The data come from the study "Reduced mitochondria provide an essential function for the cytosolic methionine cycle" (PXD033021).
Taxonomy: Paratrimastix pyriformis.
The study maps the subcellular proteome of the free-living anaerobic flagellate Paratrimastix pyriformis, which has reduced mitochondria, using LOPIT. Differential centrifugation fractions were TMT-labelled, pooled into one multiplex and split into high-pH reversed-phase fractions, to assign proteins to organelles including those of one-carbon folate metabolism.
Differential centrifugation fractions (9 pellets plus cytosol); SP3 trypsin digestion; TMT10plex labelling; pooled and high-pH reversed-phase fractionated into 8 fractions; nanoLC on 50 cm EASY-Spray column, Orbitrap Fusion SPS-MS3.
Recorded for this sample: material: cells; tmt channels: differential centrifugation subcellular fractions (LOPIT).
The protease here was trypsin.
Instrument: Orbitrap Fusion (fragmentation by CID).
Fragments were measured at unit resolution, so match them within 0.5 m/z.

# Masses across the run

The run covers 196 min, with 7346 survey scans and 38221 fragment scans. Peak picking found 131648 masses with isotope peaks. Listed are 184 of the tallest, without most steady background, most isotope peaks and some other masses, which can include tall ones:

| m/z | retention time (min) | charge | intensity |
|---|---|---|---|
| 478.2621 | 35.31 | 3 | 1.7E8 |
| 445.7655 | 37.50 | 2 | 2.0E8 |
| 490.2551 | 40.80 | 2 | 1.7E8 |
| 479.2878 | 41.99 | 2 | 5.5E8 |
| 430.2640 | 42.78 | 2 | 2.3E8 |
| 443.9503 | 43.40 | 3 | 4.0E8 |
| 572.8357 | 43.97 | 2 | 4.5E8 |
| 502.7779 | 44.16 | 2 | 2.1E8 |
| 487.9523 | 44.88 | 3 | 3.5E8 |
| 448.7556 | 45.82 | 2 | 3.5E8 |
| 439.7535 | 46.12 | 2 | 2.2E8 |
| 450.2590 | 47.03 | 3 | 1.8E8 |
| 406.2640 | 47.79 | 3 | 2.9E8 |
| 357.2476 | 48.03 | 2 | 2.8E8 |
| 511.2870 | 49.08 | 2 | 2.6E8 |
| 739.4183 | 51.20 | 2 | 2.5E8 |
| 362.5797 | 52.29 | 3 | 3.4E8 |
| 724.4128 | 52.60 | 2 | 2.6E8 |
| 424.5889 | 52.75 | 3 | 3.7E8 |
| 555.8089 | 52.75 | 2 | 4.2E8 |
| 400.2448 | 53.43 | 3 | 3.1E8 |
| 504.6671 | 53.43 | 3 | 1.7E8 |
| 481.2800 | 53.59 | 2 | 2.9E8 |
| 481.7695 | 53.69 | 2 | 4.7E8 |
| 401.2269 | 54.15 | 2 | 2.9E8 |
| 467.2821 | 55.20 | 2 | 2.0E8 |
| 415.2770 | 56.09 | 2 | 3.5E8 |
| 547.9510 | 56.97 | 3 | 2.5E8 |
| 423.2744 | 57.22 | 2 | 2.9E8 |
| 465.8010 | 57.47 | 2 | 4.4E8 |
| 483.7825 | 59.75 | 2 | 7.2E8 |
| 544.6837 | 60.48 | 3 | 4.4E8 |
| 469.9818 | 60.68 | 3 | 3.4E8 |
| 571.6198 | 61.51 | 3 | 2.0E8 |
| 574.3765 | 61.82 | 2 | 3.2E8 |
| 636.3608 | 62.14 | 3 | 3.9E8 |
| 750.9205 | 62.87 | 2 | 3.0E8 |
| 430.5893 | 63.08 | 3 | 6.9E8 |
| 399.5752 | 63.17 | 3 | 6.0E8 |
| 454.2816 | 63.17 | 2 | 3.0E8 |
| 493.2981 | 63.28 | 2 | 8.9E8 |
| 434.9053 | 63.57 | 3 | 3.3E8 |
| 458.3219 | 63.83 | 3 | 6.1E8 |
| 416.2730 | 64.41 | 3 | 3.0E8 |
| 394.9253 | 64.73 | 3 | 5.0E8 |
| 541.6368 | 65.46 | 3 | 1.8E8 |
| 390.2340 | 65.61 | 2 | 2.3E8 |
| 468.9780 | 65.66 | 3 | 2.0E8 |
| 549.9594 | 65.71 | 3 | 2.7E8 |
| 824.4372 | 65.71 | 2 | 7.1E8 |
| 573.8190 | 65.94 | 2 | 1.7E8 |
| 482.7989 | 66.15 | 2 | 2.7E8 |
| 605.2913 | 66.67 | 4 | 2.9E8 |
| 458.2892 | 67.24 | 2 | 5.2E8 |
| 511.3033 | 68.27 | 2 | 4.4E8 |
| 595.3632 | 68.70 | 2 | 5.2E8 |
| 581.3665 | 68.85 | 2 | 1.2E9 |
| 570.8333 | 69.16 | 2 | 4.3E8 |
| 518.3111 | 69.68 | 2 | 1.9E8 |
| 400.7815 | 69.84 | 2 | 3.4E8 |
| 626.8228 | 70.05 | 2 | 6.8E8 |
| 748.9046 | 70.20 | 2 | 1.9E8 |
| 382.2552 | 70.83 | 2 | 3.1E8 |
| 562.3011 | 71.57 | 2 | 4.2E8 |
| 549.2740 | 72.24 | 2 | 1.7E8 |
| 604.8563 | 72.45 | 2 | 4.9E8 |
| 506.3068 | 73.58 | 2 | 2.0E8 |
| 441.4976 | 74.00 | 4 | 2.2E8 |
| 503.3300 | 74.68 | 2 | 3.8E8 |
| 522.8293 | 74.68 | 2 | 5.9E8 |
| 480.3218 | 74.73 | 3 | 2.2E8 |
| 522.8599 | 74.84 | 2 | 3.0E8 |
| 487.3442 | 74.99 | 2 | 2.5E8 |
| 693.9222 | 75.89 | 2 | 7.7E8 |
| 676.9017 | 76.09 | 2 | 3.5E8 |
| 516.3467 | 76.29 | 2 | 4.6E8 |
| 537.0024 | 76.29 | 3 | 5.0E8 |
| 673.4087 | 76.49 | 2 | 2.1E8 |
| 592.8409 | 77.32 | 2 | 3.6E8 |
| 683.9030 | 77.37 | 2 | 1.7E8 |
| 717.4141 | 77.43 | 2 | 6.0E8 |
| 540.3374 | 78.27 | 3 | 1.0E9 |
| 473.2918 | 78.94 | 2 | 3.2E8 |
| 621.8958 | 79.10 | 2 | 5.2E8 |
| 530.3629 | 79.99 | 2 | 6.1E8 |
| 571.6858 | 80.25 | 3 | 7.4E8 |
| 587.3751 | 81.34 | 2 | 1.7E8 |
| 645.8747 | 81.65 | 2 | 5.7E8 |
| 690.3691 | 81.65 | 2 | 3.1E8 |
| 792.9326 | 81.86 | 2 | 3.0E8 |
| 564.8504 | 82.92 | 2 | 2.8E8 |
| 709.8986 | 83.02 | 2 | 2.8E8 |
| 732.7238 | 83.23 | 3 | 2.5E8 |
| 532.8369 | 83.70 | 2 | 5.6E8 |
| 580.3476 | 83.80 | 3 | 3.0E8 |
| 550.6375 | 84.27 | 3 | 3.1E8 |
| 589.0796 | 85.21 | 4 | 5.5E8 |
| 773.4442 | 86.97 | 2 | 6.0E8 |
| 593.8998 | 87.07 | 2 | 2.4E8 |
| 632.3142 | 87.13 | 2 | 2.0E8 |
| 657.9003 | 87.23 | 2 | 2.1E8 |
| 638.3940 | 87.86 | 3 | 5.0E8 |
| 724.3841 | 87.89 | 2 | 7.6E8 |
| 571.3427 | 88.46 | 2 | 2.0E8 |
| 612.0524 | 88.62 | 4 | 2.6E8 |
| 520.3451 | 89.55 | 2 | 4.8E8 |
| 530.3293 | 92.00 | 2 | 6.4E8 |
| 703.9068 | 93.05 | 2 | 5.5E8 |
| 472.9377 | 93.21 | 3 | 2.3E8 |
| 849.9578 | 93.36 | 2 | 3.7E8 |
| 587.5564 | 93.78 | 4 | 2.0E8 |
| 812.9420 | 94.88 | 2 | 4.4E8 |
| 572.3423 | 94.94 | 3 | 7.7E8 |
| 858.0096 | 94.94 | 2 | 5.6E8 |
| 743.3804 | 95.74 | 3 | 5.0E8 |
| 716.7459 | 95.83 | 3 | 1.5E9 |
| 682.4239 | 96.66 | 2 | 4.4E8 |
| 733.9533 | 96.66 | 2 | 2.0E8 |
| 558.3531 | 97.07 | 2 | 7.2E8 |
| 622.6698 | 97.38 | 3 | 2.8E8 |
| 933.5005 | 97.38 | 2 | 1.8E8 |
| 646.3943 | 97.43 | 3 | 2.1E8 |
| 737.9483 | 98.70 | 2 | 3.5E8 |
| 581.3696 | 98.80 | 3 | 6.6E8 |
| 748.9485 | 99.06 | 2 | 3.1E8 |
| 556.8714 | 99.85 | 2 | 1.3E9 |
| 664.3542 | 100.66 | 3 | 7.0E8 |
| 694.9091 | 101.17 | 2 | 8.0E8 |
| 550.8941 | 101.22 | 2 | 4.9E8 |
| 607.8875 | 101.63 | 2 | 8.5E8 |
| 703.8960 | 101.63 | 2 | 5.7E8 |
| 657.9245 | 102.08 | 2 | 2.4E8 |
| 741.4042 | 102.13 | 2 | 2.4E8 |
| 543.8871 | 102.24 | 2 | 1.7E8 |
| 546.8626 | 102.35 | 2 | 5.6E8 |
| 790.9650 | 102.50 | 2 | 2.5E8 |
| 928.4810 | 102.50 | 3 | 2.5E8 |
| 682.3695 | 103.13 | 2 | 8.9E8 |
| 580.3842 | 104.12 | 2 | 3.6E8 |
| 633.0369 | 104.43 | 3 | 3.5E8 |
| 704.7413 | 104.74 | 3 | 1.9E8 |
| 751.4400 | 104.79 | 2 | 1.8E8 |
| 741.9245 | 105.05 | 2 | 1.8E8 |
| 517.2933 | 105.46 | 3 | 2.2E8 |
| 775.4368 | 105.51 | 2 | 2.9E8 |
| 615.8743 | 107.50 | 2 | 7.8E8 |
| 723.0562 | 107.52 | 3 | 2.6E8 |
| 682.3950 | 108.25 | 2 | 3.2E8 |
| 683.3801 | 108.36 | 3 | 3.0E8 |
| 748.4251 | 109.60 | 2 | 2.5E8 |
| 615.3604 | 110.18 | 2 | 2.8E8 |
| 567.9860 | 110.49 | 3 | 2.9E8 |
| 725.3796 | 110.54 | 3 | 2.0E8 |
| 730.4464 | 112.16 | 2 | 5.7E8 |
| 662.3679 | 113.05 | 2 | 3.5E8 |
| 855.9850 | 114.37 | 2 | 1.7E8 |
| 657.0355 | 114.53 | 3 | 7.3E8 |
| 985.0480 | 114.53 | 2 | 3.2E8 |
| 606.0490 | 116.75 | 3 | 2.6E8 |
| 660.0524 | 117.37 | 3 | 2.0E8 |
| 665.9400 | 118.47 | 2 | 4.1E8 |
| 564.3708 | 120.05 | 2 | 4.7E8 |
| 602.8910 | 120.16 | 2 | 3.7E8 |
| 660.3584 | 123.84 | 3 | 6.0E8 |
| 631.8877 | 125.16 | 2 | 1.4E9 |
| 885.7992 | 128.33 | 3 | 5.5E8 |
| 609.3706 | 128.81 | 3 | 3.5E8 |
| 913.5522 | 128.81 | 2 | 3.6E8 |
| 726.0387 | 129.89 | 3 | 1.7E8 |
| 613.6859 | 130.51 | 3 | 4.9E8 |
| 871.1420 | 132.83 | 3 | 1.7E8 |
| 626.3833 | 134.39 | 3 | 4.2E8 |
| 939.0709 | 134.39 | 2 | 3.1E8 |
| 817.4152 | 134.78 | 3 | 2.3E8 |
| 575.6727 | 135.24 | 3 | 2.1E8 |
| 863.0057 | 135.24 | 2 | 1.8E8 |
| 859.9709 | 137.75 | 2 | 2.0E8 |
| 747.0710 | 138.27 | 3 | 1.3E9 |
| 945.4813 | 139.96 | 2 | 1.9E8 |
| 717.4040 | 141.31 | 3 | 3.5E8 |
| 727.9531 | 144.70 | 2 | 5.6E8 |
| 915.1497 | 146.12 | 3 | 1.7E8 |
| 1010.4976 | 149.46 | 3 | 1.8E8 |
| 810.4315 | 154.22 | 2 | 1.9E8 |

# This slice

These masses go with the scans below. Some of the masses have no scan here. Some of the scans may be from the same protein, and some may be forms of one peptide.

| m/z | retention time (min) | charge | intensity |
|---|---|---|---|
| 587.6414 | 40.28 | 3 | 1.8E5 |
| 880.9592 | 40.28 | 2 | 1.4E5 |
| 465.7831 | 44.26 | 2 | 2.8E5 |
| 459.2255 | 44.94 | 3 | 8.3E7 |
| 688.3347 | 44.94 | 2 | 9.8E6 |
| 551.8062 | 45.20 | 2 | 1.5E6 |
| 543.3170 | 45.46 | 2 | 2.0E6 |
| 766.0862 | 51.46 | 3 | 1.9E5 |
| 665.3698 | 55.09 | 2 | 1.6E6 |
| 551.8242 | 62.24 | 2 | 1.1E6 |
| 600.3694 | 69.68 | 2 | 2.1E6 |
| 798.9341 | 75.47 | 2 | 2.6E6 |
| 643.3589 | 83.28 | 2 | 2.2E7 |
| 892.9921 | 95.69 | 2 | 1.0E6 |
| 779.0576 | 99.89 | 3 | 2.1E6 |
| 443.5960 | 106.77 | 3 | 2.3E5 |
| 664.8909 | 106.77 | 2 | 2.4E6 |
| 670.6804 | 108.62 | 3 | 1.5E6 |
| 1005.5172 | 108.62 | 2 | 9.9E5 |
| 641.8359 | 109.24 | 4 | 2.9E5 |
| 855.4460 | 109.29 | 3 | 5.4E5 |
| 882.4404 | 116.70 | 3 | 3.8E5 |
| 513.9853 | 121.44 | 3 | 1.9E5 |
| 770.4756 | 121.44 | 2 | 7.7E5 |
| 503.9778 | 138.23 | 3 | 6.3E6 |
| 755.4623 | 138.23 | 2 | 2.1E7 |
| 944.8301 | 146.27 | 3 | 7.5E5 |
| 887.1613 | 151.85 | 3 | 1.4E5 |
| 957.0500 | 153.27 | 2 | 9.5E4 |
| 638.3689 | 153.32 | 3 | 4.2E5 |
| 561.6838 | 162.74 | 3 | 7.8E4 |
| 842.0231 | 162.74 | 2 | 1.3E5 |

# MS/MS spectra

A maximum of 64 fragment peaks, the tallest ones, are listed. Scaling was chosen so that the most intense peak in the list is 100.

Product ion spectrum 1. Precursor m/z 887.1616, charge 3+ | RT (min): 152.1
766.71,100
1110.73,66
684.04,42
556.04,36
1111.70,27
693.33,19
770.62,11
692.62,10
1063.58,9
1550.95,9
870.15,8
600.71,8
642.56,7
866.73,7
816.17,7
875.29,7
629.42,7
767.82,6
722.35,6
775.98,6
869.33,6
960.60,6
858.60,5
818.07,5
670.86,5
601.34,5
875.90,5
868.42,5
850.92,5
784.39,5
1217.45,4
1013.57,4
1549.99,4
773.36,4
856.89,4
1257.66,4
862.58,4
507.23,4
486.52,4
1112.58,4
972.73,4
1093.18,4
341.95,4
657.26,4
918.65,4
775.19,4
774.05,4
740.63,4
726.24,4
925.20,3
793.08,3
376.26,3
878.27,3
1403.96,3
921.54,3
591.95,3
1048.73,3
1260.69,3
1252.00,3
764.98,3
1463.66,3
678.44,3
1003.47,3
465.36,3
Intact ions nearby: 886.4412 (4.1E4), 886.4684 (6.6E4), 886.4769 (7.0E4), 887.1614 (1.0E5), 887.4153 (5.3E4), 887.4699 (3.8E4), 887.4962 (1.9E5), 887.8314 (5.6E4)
Top hit: (tmt)-FSLPLALQTTTFPPPGVTTQSAR
Match confidence: 60%
Protein: CATSPERD/E C-terminal domain-containing protein (PAPYR_2962, A0ABQ8UTP0), if the peptide is right
Fragment annotation: 766.71: b_12-H2O²⁺, 1110.73: y_11, 556.04: y_11²⁺, 1111.70: y_11+i, 693.33: b_11-H2O²⁺ or b_11-NH3²⁺, 629.42: y_12²⁺, 858.60: b_6, 1013.57: y_10, 1549.99: b_12, 1257.66: y_12

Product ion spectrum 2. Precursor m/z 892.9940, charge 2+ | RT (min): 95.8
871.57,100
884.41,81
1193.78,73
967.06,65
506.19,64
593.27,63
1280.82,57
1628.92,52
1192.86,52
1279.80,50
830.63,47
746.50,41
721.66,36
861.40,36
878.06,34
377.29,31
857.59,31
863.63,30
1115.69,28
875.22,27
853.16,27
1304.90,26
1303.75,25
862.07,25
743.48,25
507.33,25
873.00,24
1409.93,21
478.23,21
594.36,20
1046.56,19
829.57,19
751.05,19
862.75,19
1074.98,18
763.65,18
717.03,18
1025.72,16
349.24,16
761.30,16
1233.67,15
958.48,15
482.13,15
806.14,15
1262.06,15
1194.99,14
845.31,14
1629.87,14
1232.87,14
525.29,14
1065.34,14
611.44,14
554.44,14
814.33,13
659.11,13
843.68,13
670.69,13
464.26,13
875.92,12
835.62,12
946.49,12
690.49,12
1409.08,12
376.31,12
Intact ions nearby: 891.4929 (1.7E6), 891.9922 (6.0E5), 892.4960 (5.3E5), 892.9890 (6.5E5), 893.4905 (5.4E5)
Top hit: (tmt)-FESPATTTPAAPLPR
Match confidence: 85%
Protein: Uncharacterized protein (PAPYR_341, A0ABQ8UZ97)
Fragment annotation: 884.41: p-H2O²⁺, 506.19: b_2, 593.27: b_3, 1192.86: y_12, 1279.80: y_13, 721.66: y_7, 377.29: b_1, 1304.90: b_11+i, 1303.75: b_11, 743.48: b_5-H2O, 507.33: b_2+i, 478.23: a_2, 594.36: b_3+i, 1046.56: b_8-H2O, 862.75: b_6, 349.24: a_1, 761.30: b_5, 482.13: y_4, 1232.87: b_10, 464.26: y_4-H2O, 690.49: b_4

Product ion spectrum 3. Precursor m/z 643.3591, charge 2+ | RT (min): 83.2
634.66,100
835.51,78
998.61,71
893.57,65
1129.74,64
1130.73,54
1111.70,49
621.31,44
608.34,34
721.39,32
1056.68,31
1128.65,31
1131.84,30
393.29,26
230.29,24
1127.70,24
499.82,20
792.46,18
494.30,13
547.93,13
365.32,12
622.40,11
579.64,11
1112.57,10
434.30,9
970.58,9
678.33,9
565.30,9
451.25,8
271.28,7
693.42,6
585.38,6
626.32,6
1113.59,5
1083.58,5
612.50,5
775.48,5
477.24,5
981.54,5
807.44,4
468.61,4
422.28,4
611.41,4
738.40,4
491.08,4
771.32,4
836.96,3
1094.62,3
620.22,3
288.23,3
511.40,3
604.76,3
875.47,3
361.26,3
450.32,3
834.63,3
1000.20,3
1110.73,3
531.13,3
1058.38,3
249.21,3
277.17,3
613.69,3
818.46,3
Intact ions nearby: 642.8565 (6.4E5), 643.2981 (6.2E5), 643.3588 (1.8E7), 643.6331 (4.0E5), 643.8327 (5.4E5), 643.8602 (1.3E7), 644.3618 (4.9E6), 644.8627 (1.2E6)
Top hit: (tmt)-YTNLNYLR
Match confidence: 99%
Protein: fructose-bisphosphate aldolase (FBA, A0SNW9)
Fragment annotation: 634.66: p-H2O²⁺, 835.51: b_5, 998.61: b_6, 893.57: y_7, 1111.70: b_7, 608.34: b_3, 721.39: b_4, 393.29: b_1, 792.46: y_6, 494.30: b_2, 365.32: a_1, 1112.57: b_7+i, 434.30: y_3-NH3, 970.58: a_6, 678.33: y_5, 565.30: y_4, 451.25: y_3, 271.28: y_2-NH3, 693.42: a_4, 775.48: y_6-NH3, 981.54: b_6-NH3, 1094.62: b_7-NH3, 288.23: y_2, 875.47: y_7-H2O, 818.46: b_5-NH3

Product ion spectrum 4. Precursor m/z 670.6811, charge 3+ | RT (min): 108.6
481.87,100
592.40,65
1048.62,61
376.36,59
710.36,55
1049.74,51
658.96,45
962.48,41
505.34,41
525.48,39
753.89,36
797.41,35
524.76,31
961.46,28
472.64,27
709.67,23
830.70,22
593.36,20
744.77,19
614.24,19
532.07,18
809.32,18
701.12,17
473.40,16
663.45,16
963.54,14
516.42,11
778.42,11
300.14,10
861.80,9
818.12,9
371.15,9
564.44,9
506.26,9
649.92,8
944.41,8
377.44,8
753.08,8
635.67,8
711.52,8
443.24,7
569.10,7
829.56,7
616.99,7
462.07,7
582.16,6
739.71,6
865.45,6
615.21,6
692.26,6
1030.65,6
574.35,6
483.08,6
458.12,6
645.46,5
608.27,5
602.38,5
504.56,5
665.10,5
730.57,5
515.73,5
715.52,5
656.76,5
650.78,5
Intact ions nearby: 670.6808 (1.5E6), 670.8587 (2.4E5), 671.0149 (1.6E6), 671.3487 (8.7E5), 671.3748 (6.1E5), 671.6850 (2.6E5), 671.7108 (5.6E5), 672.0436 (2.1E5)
Top hit: (tmt)-VWVTDMSPSDASEK(tmt)
Match confidence: 99%
Protein: CATSPERD/E C-terminal domain-containing protein (PAPYR_2962, A0ABQ8UTP0)
Fragment annotation: 481.87: y_7²⁺, 592.40: y_3, 1048.62: b_7, 376.36: y_1, 1049.74: b_7+i, 962.48: y_7, 505.34: y_2, 525.48: y_8²⁺, 524.76: b_7²⁺, 961.46: b_6, 830.70: b_5, 593.36: y_3+i, 614.24: b_3, 701.12: b_11-H2O²⁺, 663.45: y_4, 963.54: y_7+i, 778.42: y_5, 818.12: b_13²⁺, 564.44: b_8-H2O²⁺, 506.26: y_2+i, 377.44: y_1+i, 616.99: b_9²⁺, 865.45: y_6, 615.21: b_3+i, 1030.65: b_7-H2O, 574.35: y_3-H2O, 645.46: y_4-H2O, 715.52: b_4

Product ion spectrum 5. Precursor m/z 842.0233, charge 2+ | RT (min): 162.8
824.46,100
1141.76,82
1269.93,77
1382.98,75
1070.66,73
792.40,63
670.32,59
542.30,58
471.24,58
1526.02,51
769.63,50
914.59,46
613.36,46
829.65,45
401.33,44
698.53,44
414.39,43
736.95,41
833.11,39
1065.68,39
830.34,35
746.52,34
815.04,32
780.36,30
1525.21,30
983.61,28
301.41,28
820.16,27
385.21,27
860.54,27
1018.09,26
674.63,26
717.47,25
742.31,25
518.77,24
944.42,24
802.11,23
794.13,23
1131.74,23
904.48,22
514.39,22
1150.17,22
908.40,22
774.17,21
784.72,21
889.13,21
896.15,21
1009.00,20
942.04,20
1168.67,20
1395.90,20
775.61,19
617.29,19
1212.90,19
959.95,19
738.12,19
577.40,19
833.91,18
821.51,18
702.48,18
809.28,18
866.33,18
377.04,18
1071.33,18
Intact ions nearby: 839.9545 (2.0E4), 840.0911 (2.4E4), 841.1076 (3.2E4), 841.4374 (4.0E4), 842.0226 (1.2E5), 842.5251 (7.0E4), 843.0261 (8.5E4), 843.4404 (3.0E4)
Top hit: (tmt)-ALGAAGVATLVELLR
Match confidence: 99%
Protein: Uncharacterized protein (PAPYR_9225, A0ABQ8UDK3)
Fragment annotation: 1141.76: y_11, 1269.93: y_13, 1382.98: y_14, 1070.66: y_10, 670.32: b_6, 542.30: b_4, 471.24: b_3, 769.63: b_7, 914.59: y_8, 613.36: b_5, 401.33: y_3, 414.39: b_2, 833.11: p-H2O²⁺, 301.41: b_1, 742.31: y_6, 514.39: a_4, 1395.90: b_13, 1212.90: y_12

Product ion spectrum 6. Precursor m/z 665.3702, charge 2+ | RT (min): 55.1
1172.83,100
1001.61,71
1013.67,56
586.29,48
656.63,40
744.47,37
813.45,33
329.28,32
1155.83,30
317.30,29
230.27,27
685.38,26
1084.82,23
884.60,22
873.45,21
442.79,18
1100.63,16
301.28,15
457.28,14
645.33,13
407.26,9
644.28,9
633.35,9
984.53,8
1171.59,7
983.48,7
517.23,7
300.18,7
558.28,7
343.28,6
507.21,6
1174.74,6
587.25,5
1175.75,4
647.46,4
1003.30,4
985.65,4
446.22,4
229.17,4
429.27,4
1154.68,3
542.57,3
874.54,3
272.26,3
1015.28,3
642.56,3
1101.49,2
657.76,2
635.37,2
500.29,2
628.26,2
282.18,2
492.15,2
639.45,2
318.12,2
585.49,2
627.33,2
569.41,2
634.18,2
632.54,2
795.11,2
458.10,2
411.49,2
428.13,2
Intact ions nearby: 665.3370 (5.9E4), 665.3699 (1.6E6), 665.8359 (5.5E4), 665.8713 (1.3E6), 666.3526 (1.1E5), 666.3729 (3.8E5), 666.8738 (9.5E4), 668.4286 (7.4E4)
Top hit: (tmt)-VQEVQAEAAR
Match confidence: 99%
Protein: Uncharacterized protein (PAPYR_341, A0ABQ8UZ97)
Fragment annotation: 1001.61: y_9, 1013.67: b_7, 586.29: b_3, 656.63: p-H2O²⁺, 744.47: y_7, 813.45: b_5, 329.28: b_1, 1155.83: b_9, 317.30: y_3, 685.38: b_4, 1084.82: b_8, 884.60: b_6, 873.45: y_8, 301.28: a_1, 457.28: b_2, 645.33: y_6, 984.53: y_9-NH3, 983.48: y_9-H2O, 517.23: y_5, 300.18: y_3-NH3, 558.28: a_3, 587.25: b_3+i, 446.22: y_4, 229.17: y_2-NH3, 874.54: y_8+i, 500.29: y_5-NH3, 628.26: y_6-NH3, 627.33: y_6-H2O, 569.41: b_3-NH3, 458.10: b_2+i

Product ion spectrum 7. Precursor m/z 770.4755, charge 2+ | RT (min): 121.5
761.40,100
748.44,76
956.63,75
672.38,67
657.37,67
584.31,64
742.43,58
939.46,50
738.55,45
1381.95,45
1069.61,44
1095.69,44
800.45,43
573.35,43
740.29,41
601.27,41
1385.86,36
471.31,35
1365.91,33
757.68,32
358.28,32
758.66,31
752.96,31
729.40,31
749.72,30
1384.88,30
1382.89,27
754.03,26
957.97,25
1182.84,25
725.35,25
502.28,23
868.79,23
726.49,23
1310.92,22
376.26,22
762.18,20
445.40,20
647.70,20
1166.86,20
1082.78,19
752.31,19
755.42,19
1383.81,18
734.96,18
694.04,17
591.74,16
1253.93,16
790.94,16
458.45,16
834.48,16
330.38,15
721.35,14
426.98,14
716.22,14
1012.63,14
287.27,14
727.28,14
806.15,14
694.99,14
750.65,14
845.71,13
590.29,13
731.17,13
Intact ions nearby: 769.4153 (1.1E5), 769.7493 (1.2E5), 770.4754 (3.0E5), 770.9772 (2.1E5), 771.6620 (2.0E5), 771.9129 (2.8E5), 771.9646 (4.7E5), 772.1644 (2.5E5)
Top hit: (tmt)-GSAGVATPLVGLLR
Match confidence: 99%
Protein: Uncharacterized protein (PAPYR_9225, A0ABQ8UDK3)
Fragment annotation: 761.40: p-H2O²⁺, 672.38: b_6, 939.46: y_9, 1095.69: y_11, 573.35: a_5, 601.27: b_5, 1365.91: b_13, 502.28: b_4, 868.79: y_8, 445.40: b_3, 1166.86: y_12, 1082.78: b_10, 755.42: b_7-H2O, 1253.93: y_13, 458.45: y_4, 287.27: b_1

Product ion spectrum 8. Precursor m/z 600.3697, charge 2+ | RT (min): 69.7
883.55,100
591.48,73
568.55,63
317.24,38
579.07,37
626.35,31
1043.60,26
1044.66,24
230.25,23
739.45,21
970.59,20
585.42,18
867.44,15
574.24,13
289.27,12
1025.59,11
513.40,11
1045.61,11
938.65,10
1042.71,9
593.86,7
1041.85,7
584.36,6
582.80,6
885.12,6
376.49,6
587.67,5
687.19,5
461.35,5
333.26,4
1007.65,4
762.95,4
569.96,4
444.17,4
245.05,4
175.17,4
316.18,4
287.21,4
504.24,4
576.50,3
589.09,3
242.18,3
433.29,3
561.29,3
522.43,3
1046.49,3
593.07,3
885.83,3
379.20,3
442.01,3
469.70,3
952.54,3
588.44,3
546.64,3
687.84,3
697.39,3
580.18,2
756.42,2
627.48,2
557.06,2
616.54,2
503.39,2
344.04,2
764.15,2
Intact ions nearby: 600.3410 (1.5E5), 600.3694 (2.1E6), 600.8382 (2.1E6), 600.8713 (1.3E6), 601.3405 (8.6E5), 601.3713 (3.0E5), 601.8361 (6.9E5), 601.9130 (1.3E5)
Top hit: (tmt)-SPVIIQASR
Match confidence: 99%
Protein: fructose-bisphosphate aldolase (FBA, A0SNW9)
Fragment annotation: 883.55: y_8, 591.48: p-H2O²⁺, 317.24: b_1, 626.35: b_4, 739.45: b_5, 867.44: b_6, 574.24: y_5, 289.27: a_1, 1025.59: b_8, 513.40: b_3, 938.65: b_7, 461.35: y_4, 333.26: y_3, 1007.65: b_8-H2O, 444.17: y_4-NH3, 245.05: y_2-NH3, 175.17: y_1, 316.18: y_3-NH3, 627.48: b_4+i

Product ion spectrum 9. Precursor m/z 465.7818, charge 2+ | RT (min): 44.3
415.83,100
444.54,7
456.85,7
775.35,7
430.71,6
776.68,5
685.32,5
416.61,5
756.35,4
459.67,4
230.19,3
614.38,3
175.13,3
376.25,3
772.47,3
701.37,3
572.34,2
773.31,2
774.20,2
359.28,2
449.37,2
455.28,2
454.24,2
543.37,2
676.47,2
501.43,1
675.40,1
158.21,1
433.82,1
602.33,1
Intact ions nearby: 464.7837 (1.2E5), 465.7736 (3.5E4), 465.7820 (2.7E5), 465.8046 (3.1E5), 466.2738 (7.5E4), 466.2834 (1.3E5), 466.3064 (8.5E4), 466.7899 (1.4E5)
Top hit: (tmt)-EALAAAR
Match confidence: 65%
Also possible: (tmt)-SASPLAR (confidence 25%)
Fragment annotation for the first candidate: 456.85: p-H2O²⁺, 685.32: b_5, 756.35: b_6, 614.38: b_4, 175.13: y_1, 572.34: y_6, 359.28: b_1, 543.37: b_3

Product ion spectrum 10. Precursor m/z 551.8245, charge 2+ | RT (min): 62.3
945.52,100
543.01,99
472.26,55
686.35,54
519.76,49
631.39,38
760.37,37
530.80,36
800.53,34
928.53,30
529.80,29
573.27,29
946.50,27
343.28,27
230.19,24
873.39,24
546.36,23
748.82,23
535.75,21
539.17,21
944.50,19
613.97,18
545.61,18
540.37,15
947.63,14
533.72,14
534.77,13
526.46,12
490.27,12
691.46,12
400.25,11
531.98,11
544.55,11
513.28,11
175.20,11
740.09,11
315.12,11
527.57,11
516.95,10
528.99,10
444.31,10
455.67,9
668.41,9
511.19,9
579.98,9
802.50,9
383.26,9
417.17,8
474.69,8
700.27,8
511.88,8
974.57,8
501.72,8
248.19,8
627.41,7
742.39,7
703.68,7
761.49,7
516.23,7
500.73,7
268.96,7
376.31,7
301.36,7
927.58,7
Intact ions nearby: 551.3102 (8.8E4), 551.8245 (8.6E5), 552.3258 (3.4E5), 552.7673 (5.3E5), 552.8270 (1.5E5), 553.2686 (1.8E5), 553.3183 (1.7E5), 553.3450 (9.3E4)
Top hit: (tmt)-LETLNQR
Match confidence: 99%
Protein: Uncharacterized protein (PAPYR_341, A0ABQ8UZ97)
Fragment annotation: 543.01: p-H2O²⁺, 472.26: b_2, 686.35: b_4, 631.39: y_5, 760.37: y_6, 800.53: b_5, 928.53: b_6, 573.27: b_3, 343.28: b_1, 513.28: y_4-NH3, 175.20: y_1, 444.31: a_2, 668.41: b_4-H2O, 417.17: y_3, 742.39: y_6-H2O, 761.49: y_6+i

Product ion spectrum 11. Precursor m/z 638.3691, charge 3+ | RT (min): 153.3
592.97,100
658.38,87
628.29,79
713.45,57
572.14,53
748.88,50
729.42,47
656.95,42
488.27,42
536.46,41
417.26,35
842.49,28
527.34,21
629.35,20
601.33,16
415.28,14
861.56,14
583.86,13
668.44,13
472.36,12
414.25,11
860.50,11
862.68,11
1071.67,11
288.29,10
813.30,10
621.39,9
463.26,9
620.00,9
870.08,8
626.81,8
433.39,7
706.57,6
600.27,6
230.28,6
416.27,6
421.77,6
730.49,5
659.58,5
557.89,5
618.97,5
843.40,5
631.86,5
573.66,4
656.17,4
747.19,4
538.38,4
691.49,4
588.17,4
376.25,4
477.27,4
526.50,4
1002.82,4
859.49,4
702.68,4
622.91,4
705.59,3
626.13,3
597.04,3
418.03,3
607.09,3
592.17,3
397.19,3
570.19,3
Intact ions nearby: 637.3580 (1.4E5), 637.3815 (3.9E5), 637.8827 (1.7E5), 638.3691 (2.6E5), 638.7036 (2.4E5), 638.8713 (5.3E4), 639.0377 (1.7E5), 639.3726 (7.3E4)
Top hit: (tmt)-LAGELETQLAGLAELR
Match confidence: 99%
Protein: Uncharacterized protein (PAPYR_341, A0ABQ8UZ97)
Fragment annotation: 592.97: b_9²⁺, 658.38: y_6, 628.29: b_10²⁺, 713.45: b_5 or b_12²⁺, 748.88: b_13²⁺, 729.42: y_7, 656.95: b_11²⁺, 488.27: y_4, 536.46: y_10²⁺ or b_8²⁺, 417.26: y_3, 842.49: b_6 or y_8, 527.34: b_8-H2O²⁺ or y_10-H2O²⁺, 601.33: y_5, 583.86: b_9-H2O²⁺, 472.36: b_7²⁺, 414.25: b_2, 1071.67: y_10 or b_8, 288.29: y_2, 813.30: b_14²⁺, 870.08: b_15²⁺, 600.27: b_4, 730.49: y_7+i, 659.58: y_6+i

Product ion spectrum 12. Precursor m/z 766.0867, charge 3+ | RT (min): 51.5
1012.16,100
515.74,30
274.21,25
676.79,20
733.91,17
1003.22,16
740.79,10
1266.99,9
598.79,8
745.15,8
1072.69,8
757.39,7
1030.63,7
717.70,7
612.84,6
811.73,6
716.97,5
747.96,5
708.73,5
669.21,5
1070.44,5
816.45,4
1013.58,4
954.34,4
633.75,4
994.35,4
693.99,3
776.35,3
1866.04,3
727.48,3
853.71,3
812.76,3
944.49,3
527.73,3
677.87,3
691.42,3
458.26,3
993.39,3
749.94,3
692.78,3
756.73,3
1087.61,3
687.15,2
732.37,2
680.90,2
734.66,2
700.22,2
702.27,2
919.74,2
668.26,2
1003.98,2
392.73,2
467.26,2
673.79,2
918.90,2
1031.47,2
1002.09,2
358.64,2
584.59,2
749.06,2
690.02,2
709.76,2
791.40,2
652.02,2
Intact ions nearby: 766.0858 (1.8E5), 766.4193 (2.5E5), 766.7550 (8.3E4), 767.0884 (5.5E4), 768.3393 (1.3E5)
Top hit: (tmt)-K(tmt)EAQDGHQQAATLADVR
Match confidence: 99%
Protein: Uncharacterized protein (PAPYR_341, A0ABQ8UZ97)
Fragment annotation: 1012.16: b_15²⁺, 515.74: b_5²⁺, 274.21: y_2, 676.79: b_8²⁺, 1003.22: b_15-H2O²⁺, 740.79: b_9²⁺, 1266.99: y_12, 745.15: y_7, 1072.69: y_10, 1030.63: b_5, 612.84: b_7²⁺, 816.45: y_8, 1013.58: b_5-NH3, 727.48: y_7-H2O, 944.49: y_9, 691.42: y_13²⁺, 1087.61: b_6, 1031.47: b_5+i

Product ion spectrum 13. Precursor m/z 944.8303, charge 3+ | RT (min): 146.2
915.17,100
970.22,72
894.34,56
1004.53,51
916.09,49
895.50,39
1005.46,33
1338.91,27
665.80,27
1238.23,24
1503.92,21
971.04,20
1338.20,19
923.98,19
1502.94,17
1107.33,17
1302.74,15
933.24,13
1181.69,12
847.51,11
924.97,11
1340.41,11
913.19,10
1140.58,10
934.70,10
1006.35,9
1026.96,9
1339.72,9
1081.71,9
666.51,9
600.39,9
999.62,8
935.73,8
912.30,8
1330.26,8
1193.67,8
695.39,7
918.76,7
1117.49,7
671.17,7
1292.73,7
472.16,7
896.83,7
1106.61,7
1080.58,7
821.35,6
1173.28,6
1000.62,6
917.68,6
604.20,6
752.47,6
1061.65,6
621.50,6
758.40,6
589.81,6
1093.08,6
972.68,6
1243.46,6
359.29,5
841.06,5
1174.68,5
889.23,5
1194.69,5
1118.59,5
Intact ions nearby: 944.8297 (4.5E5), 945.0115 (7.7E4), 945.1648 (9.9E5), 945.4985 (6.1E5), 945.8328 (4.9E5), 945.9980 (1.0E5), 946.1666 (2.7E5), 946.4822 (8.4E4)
Top hit: (tmt)-ELQASMDLGRPIVLADLC(cam)PWYR
Match confidence: 99%
Protein: Uncharacterized protein (PAPYR_9225, A0ABQ8UDK3)
Fragment annotation: 915.17: y_15²⁺, 970.22: b_16²⁺, 894.34: y_6, 1004.53: b_7, 895.50: y_6+i, 1005.46: b_7+i, 665.80: b_10²⁺, 1502.94: y_12, 1302.74: a_10, 1026.96: b_17²⁺, 1081.71: y_18²⁺, 600.39: b_3, 1193.67: y_9, 1292.73: y_10, 472.16: b_2, 1106.61: b_18²⁺, 1080.58: y_8, 621.50: y_4, 758.40: b_5, 972.68: y_16²⁺, 359.29: b_1, 1174.68: b_9, 1194.69: y_9+i

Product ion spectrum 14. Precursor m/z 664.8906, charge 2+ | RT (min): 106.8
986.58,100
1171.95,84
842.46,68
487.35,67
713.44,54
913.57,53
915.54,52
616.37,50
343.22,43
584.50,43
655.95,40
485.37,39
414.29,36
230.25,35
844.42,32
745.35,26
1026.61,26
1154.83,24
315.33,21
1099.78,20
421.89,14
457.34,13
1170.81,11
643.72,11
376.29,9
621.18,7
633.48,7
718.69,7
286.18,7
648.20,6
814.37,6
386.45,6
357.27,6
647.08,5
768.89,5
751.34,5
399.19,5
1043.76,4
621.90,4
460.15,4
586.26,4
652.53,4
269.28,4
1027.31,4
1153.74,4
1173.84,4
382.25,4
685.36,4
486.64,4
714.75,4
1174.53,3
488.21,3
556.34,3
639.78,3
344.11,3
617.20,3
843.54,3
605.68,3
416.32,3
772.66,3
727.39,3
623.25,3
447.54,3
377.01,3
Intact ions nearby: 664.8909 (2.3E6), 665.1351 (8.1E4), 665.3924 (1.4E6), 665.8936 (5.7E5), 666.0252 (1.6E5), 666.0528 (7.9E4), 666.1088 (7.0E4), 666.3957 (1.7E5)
Top hit: (tmt)-LAAVEEALQR
Match confidence: 99%
Protein: Uncharacterized protein (PAPYR_341, A0ABQ8UZ97)
Fragment annotation: 986.58: y_9, 842.46: b_6, 487.35: y_4, 713.44: b_5, 913.57: b_7, 915.54: y_8, 616.37: y_5, 343.22: b_1, 584.50: b_4, 655.95: p-H2O²⁺, 485.37: b_3, 414.29: b_2, 844.42: y_7, 745.35: y_6, 1026.61: b_8, 1154.83: b_9, 315.33: a_1, 457.34: a_3, 286.18: y_2-NH3, 386.45: a_2, 399.19: y_3-NH3, 488.21: y_4+i, 556.34: a_4, 617.20: y_5+i, 843.54: b_6+i, 416.32: y_3, 727.39: y_6-H2O

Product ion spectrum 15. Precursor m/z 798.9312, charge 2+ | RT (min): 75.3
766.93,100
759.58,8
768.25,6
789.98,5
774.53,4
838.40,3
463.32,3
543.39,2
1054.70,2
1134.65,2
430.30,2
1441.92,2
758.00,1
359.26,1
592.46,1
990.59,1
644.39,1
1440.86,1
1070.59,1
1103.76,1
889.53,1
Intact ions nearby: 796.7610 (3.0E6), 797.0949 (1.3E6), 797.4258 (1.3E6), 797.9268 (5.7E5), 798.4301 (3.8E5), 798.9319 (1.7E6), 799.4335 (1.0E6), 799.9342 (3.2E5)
Top hit: (tmt)-EAITDM(ox)VESK(tmt)
Match confidence: 99%
Protein: fructose-bisphosphate aldolase (FBA, A0SNW9)
Fragment annotation: 759.58: b_5, 789.98: p-H2O²⁺, 838.40: y_5, 463.32: y_2, 543.39: b_3, 1054.70: y_7, 1134.65: b_8, 430.30: b_2, 592.46: y_3, 644.39: b_4

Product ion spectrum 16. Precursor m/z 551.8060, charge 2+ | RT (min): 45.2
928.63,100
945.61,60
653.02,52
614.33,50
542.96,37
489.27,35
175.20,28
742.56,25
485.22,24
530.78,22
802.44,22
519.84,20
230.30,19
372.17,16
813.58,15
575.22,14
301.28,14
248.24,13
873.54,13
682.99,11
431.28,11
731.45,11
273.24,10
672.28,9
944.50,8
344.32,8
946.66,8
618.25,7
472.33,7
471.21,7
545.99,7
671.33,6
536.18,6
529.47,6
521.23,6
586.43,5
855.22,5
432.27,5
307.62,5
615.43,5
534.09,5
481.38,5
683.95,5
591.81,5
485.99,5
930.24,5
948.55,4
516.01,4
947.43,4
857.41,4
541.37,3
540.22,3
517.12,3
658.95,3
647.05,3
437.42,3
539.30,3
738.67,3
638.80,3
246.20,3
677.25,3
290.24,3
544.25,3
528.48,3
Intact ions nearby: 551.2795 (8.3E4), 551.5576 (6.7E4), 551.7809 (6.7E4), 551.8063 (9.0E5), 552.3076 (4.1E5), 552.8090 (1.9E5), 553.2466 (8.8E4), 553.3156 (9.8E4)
Top hit: (tmt)-AALEQADR
Match confidence: 99%
Protein: Uncharacterized protein (PAPYR_341, A0ABQ8UZ97)
Fragment annotation: 928.63: b_7, 614.33: b_4, 542.96: p-H2O²⁺, 489.27: y_4, 175.20: y_1, 742.56: b_5, 802.44: y_7, 372.17: b_2, 813.58: b_6, 301.28: b_1, 731.45: y_6, 273.24: a_1, 472.33: y_4-NH3, 471.21: y_4-H2O, 586.43: a_4, 615.43: b_4+i, 290.24: y_2

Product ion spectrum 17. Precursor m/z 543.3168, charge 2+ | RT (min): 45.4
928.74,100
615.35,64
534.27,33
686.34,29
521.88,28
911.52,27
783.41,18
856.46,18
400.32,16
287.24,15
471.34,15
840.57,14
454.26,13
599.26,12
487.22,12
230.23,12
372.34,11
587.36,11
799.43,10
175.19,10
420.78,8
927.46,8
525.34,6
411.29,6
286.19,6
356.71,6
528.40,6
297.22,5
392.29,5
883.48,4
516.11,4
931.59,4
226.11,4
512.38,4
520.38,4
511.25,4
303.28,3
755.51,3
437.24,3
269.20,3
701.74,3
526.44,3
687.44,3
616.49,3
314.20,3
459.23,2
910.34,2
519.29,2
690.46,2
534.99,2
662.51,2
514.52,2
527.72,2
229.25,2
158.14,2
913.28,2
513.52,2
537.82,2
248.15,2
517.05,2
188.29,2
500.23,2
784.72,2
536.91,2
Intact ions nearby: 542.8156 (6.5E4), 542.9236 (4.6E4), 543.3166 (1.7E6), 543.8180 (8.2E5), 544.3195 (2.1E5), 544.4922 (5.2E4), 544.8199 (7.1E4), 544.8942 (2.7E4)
Top hit: (tmt)-GLSGAPAGAR
Match confidence: 99%
Protein: Uncharacterized protein (PAPYR_341, A0ABQ8UZ97)
Fragment annotation: 615.35: b_5, 534.27: p-H2O²⁺, 686.34: y_8, 911.52: b_9, 783.41: b_7, 400.32: b_2 or y_9²⁺, 287.24: b_1, 471.34: y_5, 840.57: b_8, 454.26: y_5-NH3, 599.26: y_7, 487.22: b_3, 372.34: a_2, 587.36: a_5, 799.43: y_9, 175.19: y_1, 525.34: y_6-NH3, 286.19: y_3-NH3, 883.48: a_9, 303.28: y_3, 687.44: y_8+i, 616.49: b_5+i, 459.23: a_3, 158.14: y_1-NH3

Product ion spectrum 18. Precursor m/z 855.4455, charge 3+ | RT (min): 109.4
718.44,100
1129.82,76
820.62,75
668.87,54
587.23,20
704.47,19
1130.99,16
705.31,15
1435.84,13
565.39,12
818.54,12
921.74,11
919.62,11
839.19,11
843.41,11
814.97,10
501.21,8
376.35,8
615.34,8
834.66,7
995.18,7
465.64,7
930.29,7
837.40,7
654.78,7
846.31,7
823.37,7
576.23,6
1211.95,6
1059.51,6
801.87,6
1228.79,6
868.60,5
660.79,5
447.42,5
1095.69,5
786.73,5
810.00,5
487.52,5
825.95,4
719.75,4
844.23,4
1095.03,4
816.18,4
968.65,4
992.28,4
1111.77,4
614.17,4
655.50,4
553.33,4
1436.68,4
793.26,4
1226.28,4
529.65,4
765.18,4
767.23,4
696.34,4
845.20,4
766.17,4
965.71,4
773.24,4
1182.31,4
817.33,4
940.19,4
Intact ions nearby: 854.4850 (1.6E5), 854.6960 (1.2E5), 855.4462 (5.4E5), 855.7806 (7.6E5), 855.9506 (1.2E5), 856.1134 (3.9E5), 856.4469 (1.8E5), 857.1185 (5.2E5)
Top hit: (tmt)-AFGC(cam)AGHAGDYVPLTLEEAK(tmt)
Match confidence: 99%
Protein: fructose-bisphosphate aldolase (FBA, A0SNW9)
Fragment annotation: 718.44: b_12²⁺, 1129.82: y_8, 668.87: b_11²⁺, 587.23: b_10²⁺, 1130.99: y_8+i, 1435.84: b_12, 565.39: y_8²⁺, 818.54: y_5, 921.74: b_16-H2O²⁺, 919.62: y_6, 376.35: y_1, 995.18: b_17²⁺, 1228.79: y_9, 447.42: y_2, 1111.77: y_8-H2O, 1436.68: b_12+i

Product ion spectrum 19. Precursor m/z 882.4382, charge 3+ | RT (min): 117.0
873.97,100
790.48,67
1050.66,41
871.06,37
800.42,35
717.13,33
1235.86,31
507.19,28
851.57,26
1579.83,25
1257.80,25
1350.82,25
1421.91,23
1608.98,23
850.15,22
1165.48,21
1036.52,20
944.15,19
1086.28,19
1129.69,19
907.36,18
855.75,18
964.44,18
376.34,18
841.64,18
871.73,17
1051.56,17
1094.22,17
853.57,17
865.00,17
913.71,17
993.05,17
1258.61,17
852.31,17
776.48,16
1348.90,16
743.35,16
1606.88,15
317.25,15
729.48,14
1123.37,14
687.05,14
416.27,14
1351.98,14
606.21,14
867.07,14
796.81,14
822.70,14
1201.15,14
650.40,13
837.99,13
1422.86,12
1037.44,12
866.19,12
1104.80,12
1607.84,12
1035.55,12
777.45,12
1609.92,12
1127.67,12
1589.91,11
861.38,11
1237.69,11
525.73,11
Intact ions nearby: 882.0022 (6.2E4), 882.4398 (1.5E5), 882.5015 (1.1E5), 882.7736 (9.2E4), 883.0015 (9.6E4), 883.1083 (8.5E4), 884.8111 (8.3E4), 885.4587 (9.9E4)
Top hit: (tmt)-YGVGAFNVNNM(ox)ESLQGIM(ox)AAAAR
Match confidence: 60%
Protein: fructose-bisphosphate aldolase (FBA, A0SNW9), if the peptide is right
Fragment annotation: 871.06: b_14²⁺, 1235.86: b_22²⁺, 1165.48: b_20²⁺, 1129.69: b_19²⁺, 964.44: b_16²⁺, 1094.22: b_18²⁺, 776.48: y_8, 317.25: y_3, 606.21: y_6 or b_4, 1237.69: a_10

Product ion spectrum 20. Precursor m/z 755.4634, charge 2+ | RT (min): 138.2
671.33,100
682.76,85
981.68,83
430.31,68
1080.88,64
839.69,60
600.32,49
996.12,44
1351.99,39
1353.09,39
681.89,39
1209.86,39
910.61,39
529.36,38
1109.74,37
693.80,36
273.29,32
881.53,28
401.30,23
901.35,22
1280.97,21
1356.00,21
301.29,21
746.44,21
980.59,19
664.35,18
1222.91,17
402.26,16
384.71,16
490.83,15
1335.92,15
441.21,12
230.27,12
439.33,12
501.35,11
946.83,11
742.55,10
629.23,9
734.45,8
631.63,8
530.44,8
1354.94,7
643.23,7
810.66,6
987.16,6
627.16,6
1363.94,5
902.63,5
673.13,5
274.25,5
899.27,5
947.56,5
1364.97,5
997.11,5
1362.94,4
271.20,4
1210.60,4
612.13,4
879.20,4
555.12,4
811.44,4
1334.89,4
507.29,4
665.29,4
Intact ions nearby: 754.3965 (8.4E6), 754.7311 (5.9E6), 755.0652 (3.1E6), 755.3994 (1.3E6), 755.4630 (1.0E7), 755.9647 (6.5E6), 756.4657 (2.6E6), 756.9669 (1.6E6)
Top hit: (tmt)-AEVAAPLVELLR
Match confidence: 99%
Protein: Uncharacterized protein (PAPYR_9225, A0ABQ8UDK3)
Fragment annotation: 671.33: b_5, 981.68: y_9, 430.31: b_2, 1080.88: y_10, 839.69: y_7, 600.32: b_4, 1209.86: y_11, 910.61: y_8, 529.36: b_3, 1109.74: b_9, 273.29: a_1, 881.53: b_7, 401.30: y_3, 301.29: b_1, 746.44: p-H2O²⁺, 980.59: b_8, 1222.91: b_10, 1335.92: b_11, 501.35: a_3, 742.55: y_6, 271.20: y_2-NH3

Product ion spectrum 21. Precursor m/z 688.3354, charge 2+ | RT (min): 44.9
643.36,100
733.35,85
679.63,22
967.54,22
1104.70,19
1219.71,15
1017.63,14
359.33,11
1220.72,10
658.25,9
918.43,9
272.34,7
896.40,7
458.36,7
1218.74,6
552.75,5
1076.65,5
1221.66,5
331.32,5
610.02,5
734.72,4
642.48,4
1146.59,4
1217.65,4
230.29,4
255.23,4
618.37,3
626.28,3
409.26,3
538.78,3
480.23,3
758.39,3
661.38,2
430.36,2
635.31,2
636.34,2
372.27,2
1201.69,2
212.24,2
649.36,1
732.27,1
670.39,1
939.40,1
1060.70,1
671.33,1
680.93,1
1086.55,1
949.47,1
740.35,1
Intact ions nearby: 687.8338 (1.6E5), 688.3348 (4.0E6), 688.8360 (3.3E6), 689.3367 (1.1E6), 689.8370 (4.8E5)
Top hit: (tmt)-EVC(cam)DYAHPR
Match confidence: 99%
Protein: fructose-bisphosphate aldolase (FBA, A0SNW9)
Fragment annotation: 643.36: y_5, 733.35: b_4, 679.63: p-H2O²⁺, 967.54: b_6, 1104.70: b_7, 1017.63: y_8, 359.33: b_1, 918.43: y_7, 272.34: y_2, 896.40: b_5, 458.36: b_2, 1076.65: a_7, 331.32: a_1, 255.23: y_2-NH3, 618.37: b_3, 626.28: y_5-NH3, 409.26: y_3, 480.23: y_4, 758.39: y_6, 430.36: a_2, 1201.69: b_8

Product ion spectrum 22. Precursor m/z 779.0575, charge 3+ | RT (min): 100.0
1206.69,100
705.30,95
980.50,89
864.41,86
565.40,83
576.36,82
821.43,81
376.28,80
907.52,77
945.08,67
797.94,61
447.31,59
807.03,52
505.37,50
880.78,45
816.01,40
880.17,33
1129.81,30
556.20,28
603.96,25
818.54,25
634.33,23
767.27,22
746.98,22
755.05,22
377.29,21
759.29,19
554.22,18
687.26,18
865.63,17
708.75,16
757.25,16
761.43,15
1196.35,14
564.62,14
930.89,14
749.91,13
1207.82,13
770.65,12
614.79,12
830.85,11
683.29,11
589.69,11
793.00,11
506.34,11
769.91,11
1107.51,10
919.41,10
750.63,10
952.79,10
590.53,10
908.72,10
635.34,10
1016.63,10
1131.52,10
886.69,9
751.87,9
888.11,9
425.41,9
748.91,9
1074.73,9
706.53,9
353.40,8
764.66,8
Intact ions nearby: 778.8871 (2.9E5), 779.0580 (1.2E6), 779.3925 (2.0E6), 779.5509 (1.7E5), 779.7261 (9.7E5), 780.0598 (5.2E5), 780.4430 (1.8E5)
Compared with scan 18, this peptide measures about 229.16 Da lighter. Shared peaks include scan 18's y_1, y_2, y_5, y_6, y_8 and y_8²⁺. Shifted by that mass, divided by the ion's charge: that scan's b_11²⁺ to 554.22, b_12 to 1206.69, b_12²⁺ to 603.96, b_17²⁺ to 880.78.
Top hit: AFGC(cam)AGHAGDYVPLTLEEAK(tmt)
Match confidence: 90%
Protein: fructose-bisphosphate aldolase (FBA, A0SNW9)
Fragment annotation: 1206.69: b_12, 705.30: y_4, 980.50: b_19²⁺, 565.40: y_8²⁺, 576.36: y_3, 376.28: y_1, 945.08: b_18²⁺, 447.31: y_2, 807.03: b_16-H2O²⁺, 880.78: b_17²⁺, 816.01: b_16²⁺, 1129.81: y_8, 603.96: b_12²⁺, 818.54: y_5, 634.33: y_16³⁺, 377.29: y_1+i, 759.29: b_15²⁺, 554.22: b_11²⁺, 708.75: b_14²⁺, 1207.82: b_12+i, 683.29: b_7-H2O, 1107.51: b_11, 919.41: y_6, 886.69: y_14²⁺, 353.40: y_4²⁺

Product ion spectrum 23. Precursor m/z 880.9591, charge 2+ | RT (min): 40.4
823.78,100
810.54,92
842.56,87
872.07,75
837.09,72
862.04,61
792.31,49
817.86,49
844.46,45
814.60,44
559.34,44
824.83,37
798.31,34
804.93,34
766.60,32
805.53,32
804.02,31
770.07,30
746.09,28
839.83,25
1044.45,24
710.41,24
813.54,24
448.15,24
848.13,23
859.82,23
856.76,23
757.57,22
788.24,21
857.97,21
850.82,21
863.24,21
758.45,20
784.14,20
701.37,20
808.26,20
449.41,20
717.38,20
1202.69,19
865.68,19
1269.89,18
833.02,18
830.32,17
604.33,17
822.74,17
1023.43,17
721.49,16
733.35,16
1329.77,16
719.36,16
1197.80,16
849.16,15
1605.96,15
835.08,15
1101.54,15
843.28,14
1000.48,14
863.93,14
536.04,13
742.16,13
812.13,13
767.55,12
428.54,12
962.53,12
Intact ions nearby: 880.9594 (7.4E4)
Top hit: (tmt)-NSQTQQQLATEQR
Match confidence: 90%
Protein: Uncharacterized protein (PAPYR_341, A0ABQ8UZ97)
Fragment annotation: 872.07: p-H2O²⁺, 559.34: b_3, 1044.45: b_7, 788.24: b_5, 717.38: y_6, 1202.69: y_10, 604.33: y_5, 1329.77: b_10, 1101.54: y_9

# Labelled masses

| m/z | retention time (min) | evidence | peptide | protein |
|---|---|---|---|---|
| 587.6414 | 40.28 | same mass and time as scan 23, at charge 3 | (tmt)-NSQTQQQLATEQR | Uncharacterized protein (A0ABQ8UZ97) |
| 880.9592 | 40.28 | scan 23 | (tmt)-NSQTQQQLATEQR | Uncharacterized protein (A0ABQ8UZ97) |
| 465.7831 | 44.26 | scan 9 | (tmt)-EALAAAR (uncertain) | - |
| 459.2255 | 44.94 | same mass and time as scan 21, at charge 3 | (tmt)-EVC(cam)DYAHPR | FBA |
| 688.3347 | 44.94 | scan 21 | (tmt)-EVC(cam)DYAHPR | FBA |
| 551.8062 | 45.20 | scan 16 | (tmt)-AALEQADR | Uncharacterized protein (A0ABQ8UZ97) |
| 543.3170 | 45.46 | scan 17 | (tmt)-GLSGAPAGAR | Uncharacterized protein (A0ABQ8UZ97) |
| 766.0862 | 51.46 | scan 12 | (tmt)-K(tmt)EAQDGHQQAATLADVR | Uncharacterized protein (A0ABQ8UZ97) |
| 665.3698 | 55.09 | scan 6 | (tmt)-VQEVQAEAAR | Uncharacterized protein (A0ABQ8UZ97) |
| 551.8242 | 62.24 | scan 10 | (tmt)-LETLNQR | Uncharacterized protein (A0ABQ8UZ97) |
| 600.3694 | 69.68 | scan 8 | (tmt)-SPVIIQASR | FBA |
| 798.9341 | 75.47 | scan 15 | (tmt)-EAITDM(ox)VESK(tmt) | FBA |
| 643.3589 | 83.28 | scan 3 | (tmt)-YTNLNYLR | FBA |
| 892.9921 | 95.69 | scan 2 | (tmt)-FESPATTTPAAPLPR | Uncharacterized protein (A0ABQ8UZ97) |
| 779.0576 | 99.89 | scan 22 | AFGC(cam)AGHAGDYVPLTLEEAK(tmt) | FBA |
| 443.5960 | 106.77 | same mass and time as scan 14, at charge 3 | (tmt)-LAAVEEALQR | Uncharacterized protein (A0ABQ8UZ97) |
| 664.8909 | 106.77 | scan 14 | (tmt)-LAAVEEALQR | Uncharacterized protein (A0ABQ8UZ97) |
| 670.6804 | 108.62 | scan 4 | (tmt)-VWVTDMSPSDASEK(tmt) | CATSPERD/E C-terminal domain-containing protein (A0ABQ8UTP0) |
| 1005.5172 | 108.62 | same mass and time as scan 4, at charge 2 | (tmt)-VWVTDMSPSDASEK(tmt) | CATSPERD/E C-terminal domain-containing protein (A0ABQ8UTP0) |
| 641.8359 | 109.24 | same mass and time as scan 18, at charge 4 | (tmt)-AFGC(cam)AGHAGDYVPLTLEEAK(tmt) | FBA |
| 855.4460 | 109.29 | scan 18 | (tmt)-AFGC(cam)AGHAGDYVPLTLEEAK(tmt) | FBA |
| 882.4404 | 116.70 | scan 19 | (tmt)-YGVGAFNVNNM(ox)ESLQGIM(ox)AAAAR (uncertain) | FBA, if the peptide is right |
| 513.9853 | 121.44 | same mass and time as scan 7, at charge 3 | (tmt)-GSAGVATPLVGLLR | Uncharacterized protein (A0ABQ8UDK3) |
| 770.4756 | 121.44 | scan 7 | (tmt)-GSAGVATPLVGLLR | Uncharacterized protein (A0ABQ8UDK3) |
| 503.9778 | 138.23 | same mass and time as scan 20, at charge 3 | (tmt)-AEVAAPLVELLR | Uncharacterized protein (A0ABQ8UDK3) |
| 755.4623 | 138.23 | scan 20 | (tmt)-AEVAAPLVELLR | Uncharacterized protein (A0ABQ8UDK3) |
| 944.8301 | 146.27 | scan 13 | (tmt)-ELQASMDLGRPIVLADLC(cam)PWYR | Uncharacterized protein (A0ABQ8UDK3) |
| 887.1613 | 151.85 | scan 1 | (tmt)-FSLPLALQTTTFPPPGVTTQSAR (uncertain) | CATSPERD/E C-terminal domain-containing protein (A0ABQ8UTP0), if the peptide is right |
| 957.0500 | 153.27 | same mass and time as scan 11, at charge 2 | (tmt)-LAGELETQLAGLAELR | Uncharacterized protein (A0ABQ8UZ97) |
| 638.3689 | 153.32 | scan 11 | (tmt)-LAGELETQLAGLAELR | Uncharacterized protein (A0ABQ8UZ97) |
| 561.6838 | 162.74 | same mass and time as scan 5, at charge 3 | (tmt)-ALGAAGVATLVELLR | Uncharacterized protein (A0ABQ8UDK3) |
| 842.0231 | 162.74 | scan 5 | (tmt)-ALGAAGVATLVELLR | Uncharacterized protein (A0ABQ8UDK3) |

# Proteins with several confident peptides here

- Scans 2, 6, 10, 11, 12, 14, 16, 17 and 23: 9 peptides of Uncharacterized protein (PAPYR_341, A0ABQ8UZ97). These scans cover residues 240-252, 605-621, 774-781, 946-955, 1069-1078, 1090-1099, 1130-1145, 1381-1387 and 1457-1471 of its 1554 residues.
- Scans 3, 8, 15, 18, 21 and 22: 5 peptides of fructose-bisphosphate aldolase (FBA, A0SNW9). These scans cover residues 43-51, 56-63, 120-128, 286-295 and 298-317 of its 323 residues. Scan 19 may belong here too.
- Scans 5, 7, 13 and 20: 4 peptides of Uncharacterized protein (PAPYR_9225, A0ABQ8UDK3). These scans cover residues 48-69, 276-287, 322-335 and 465-479 of its 747 residues.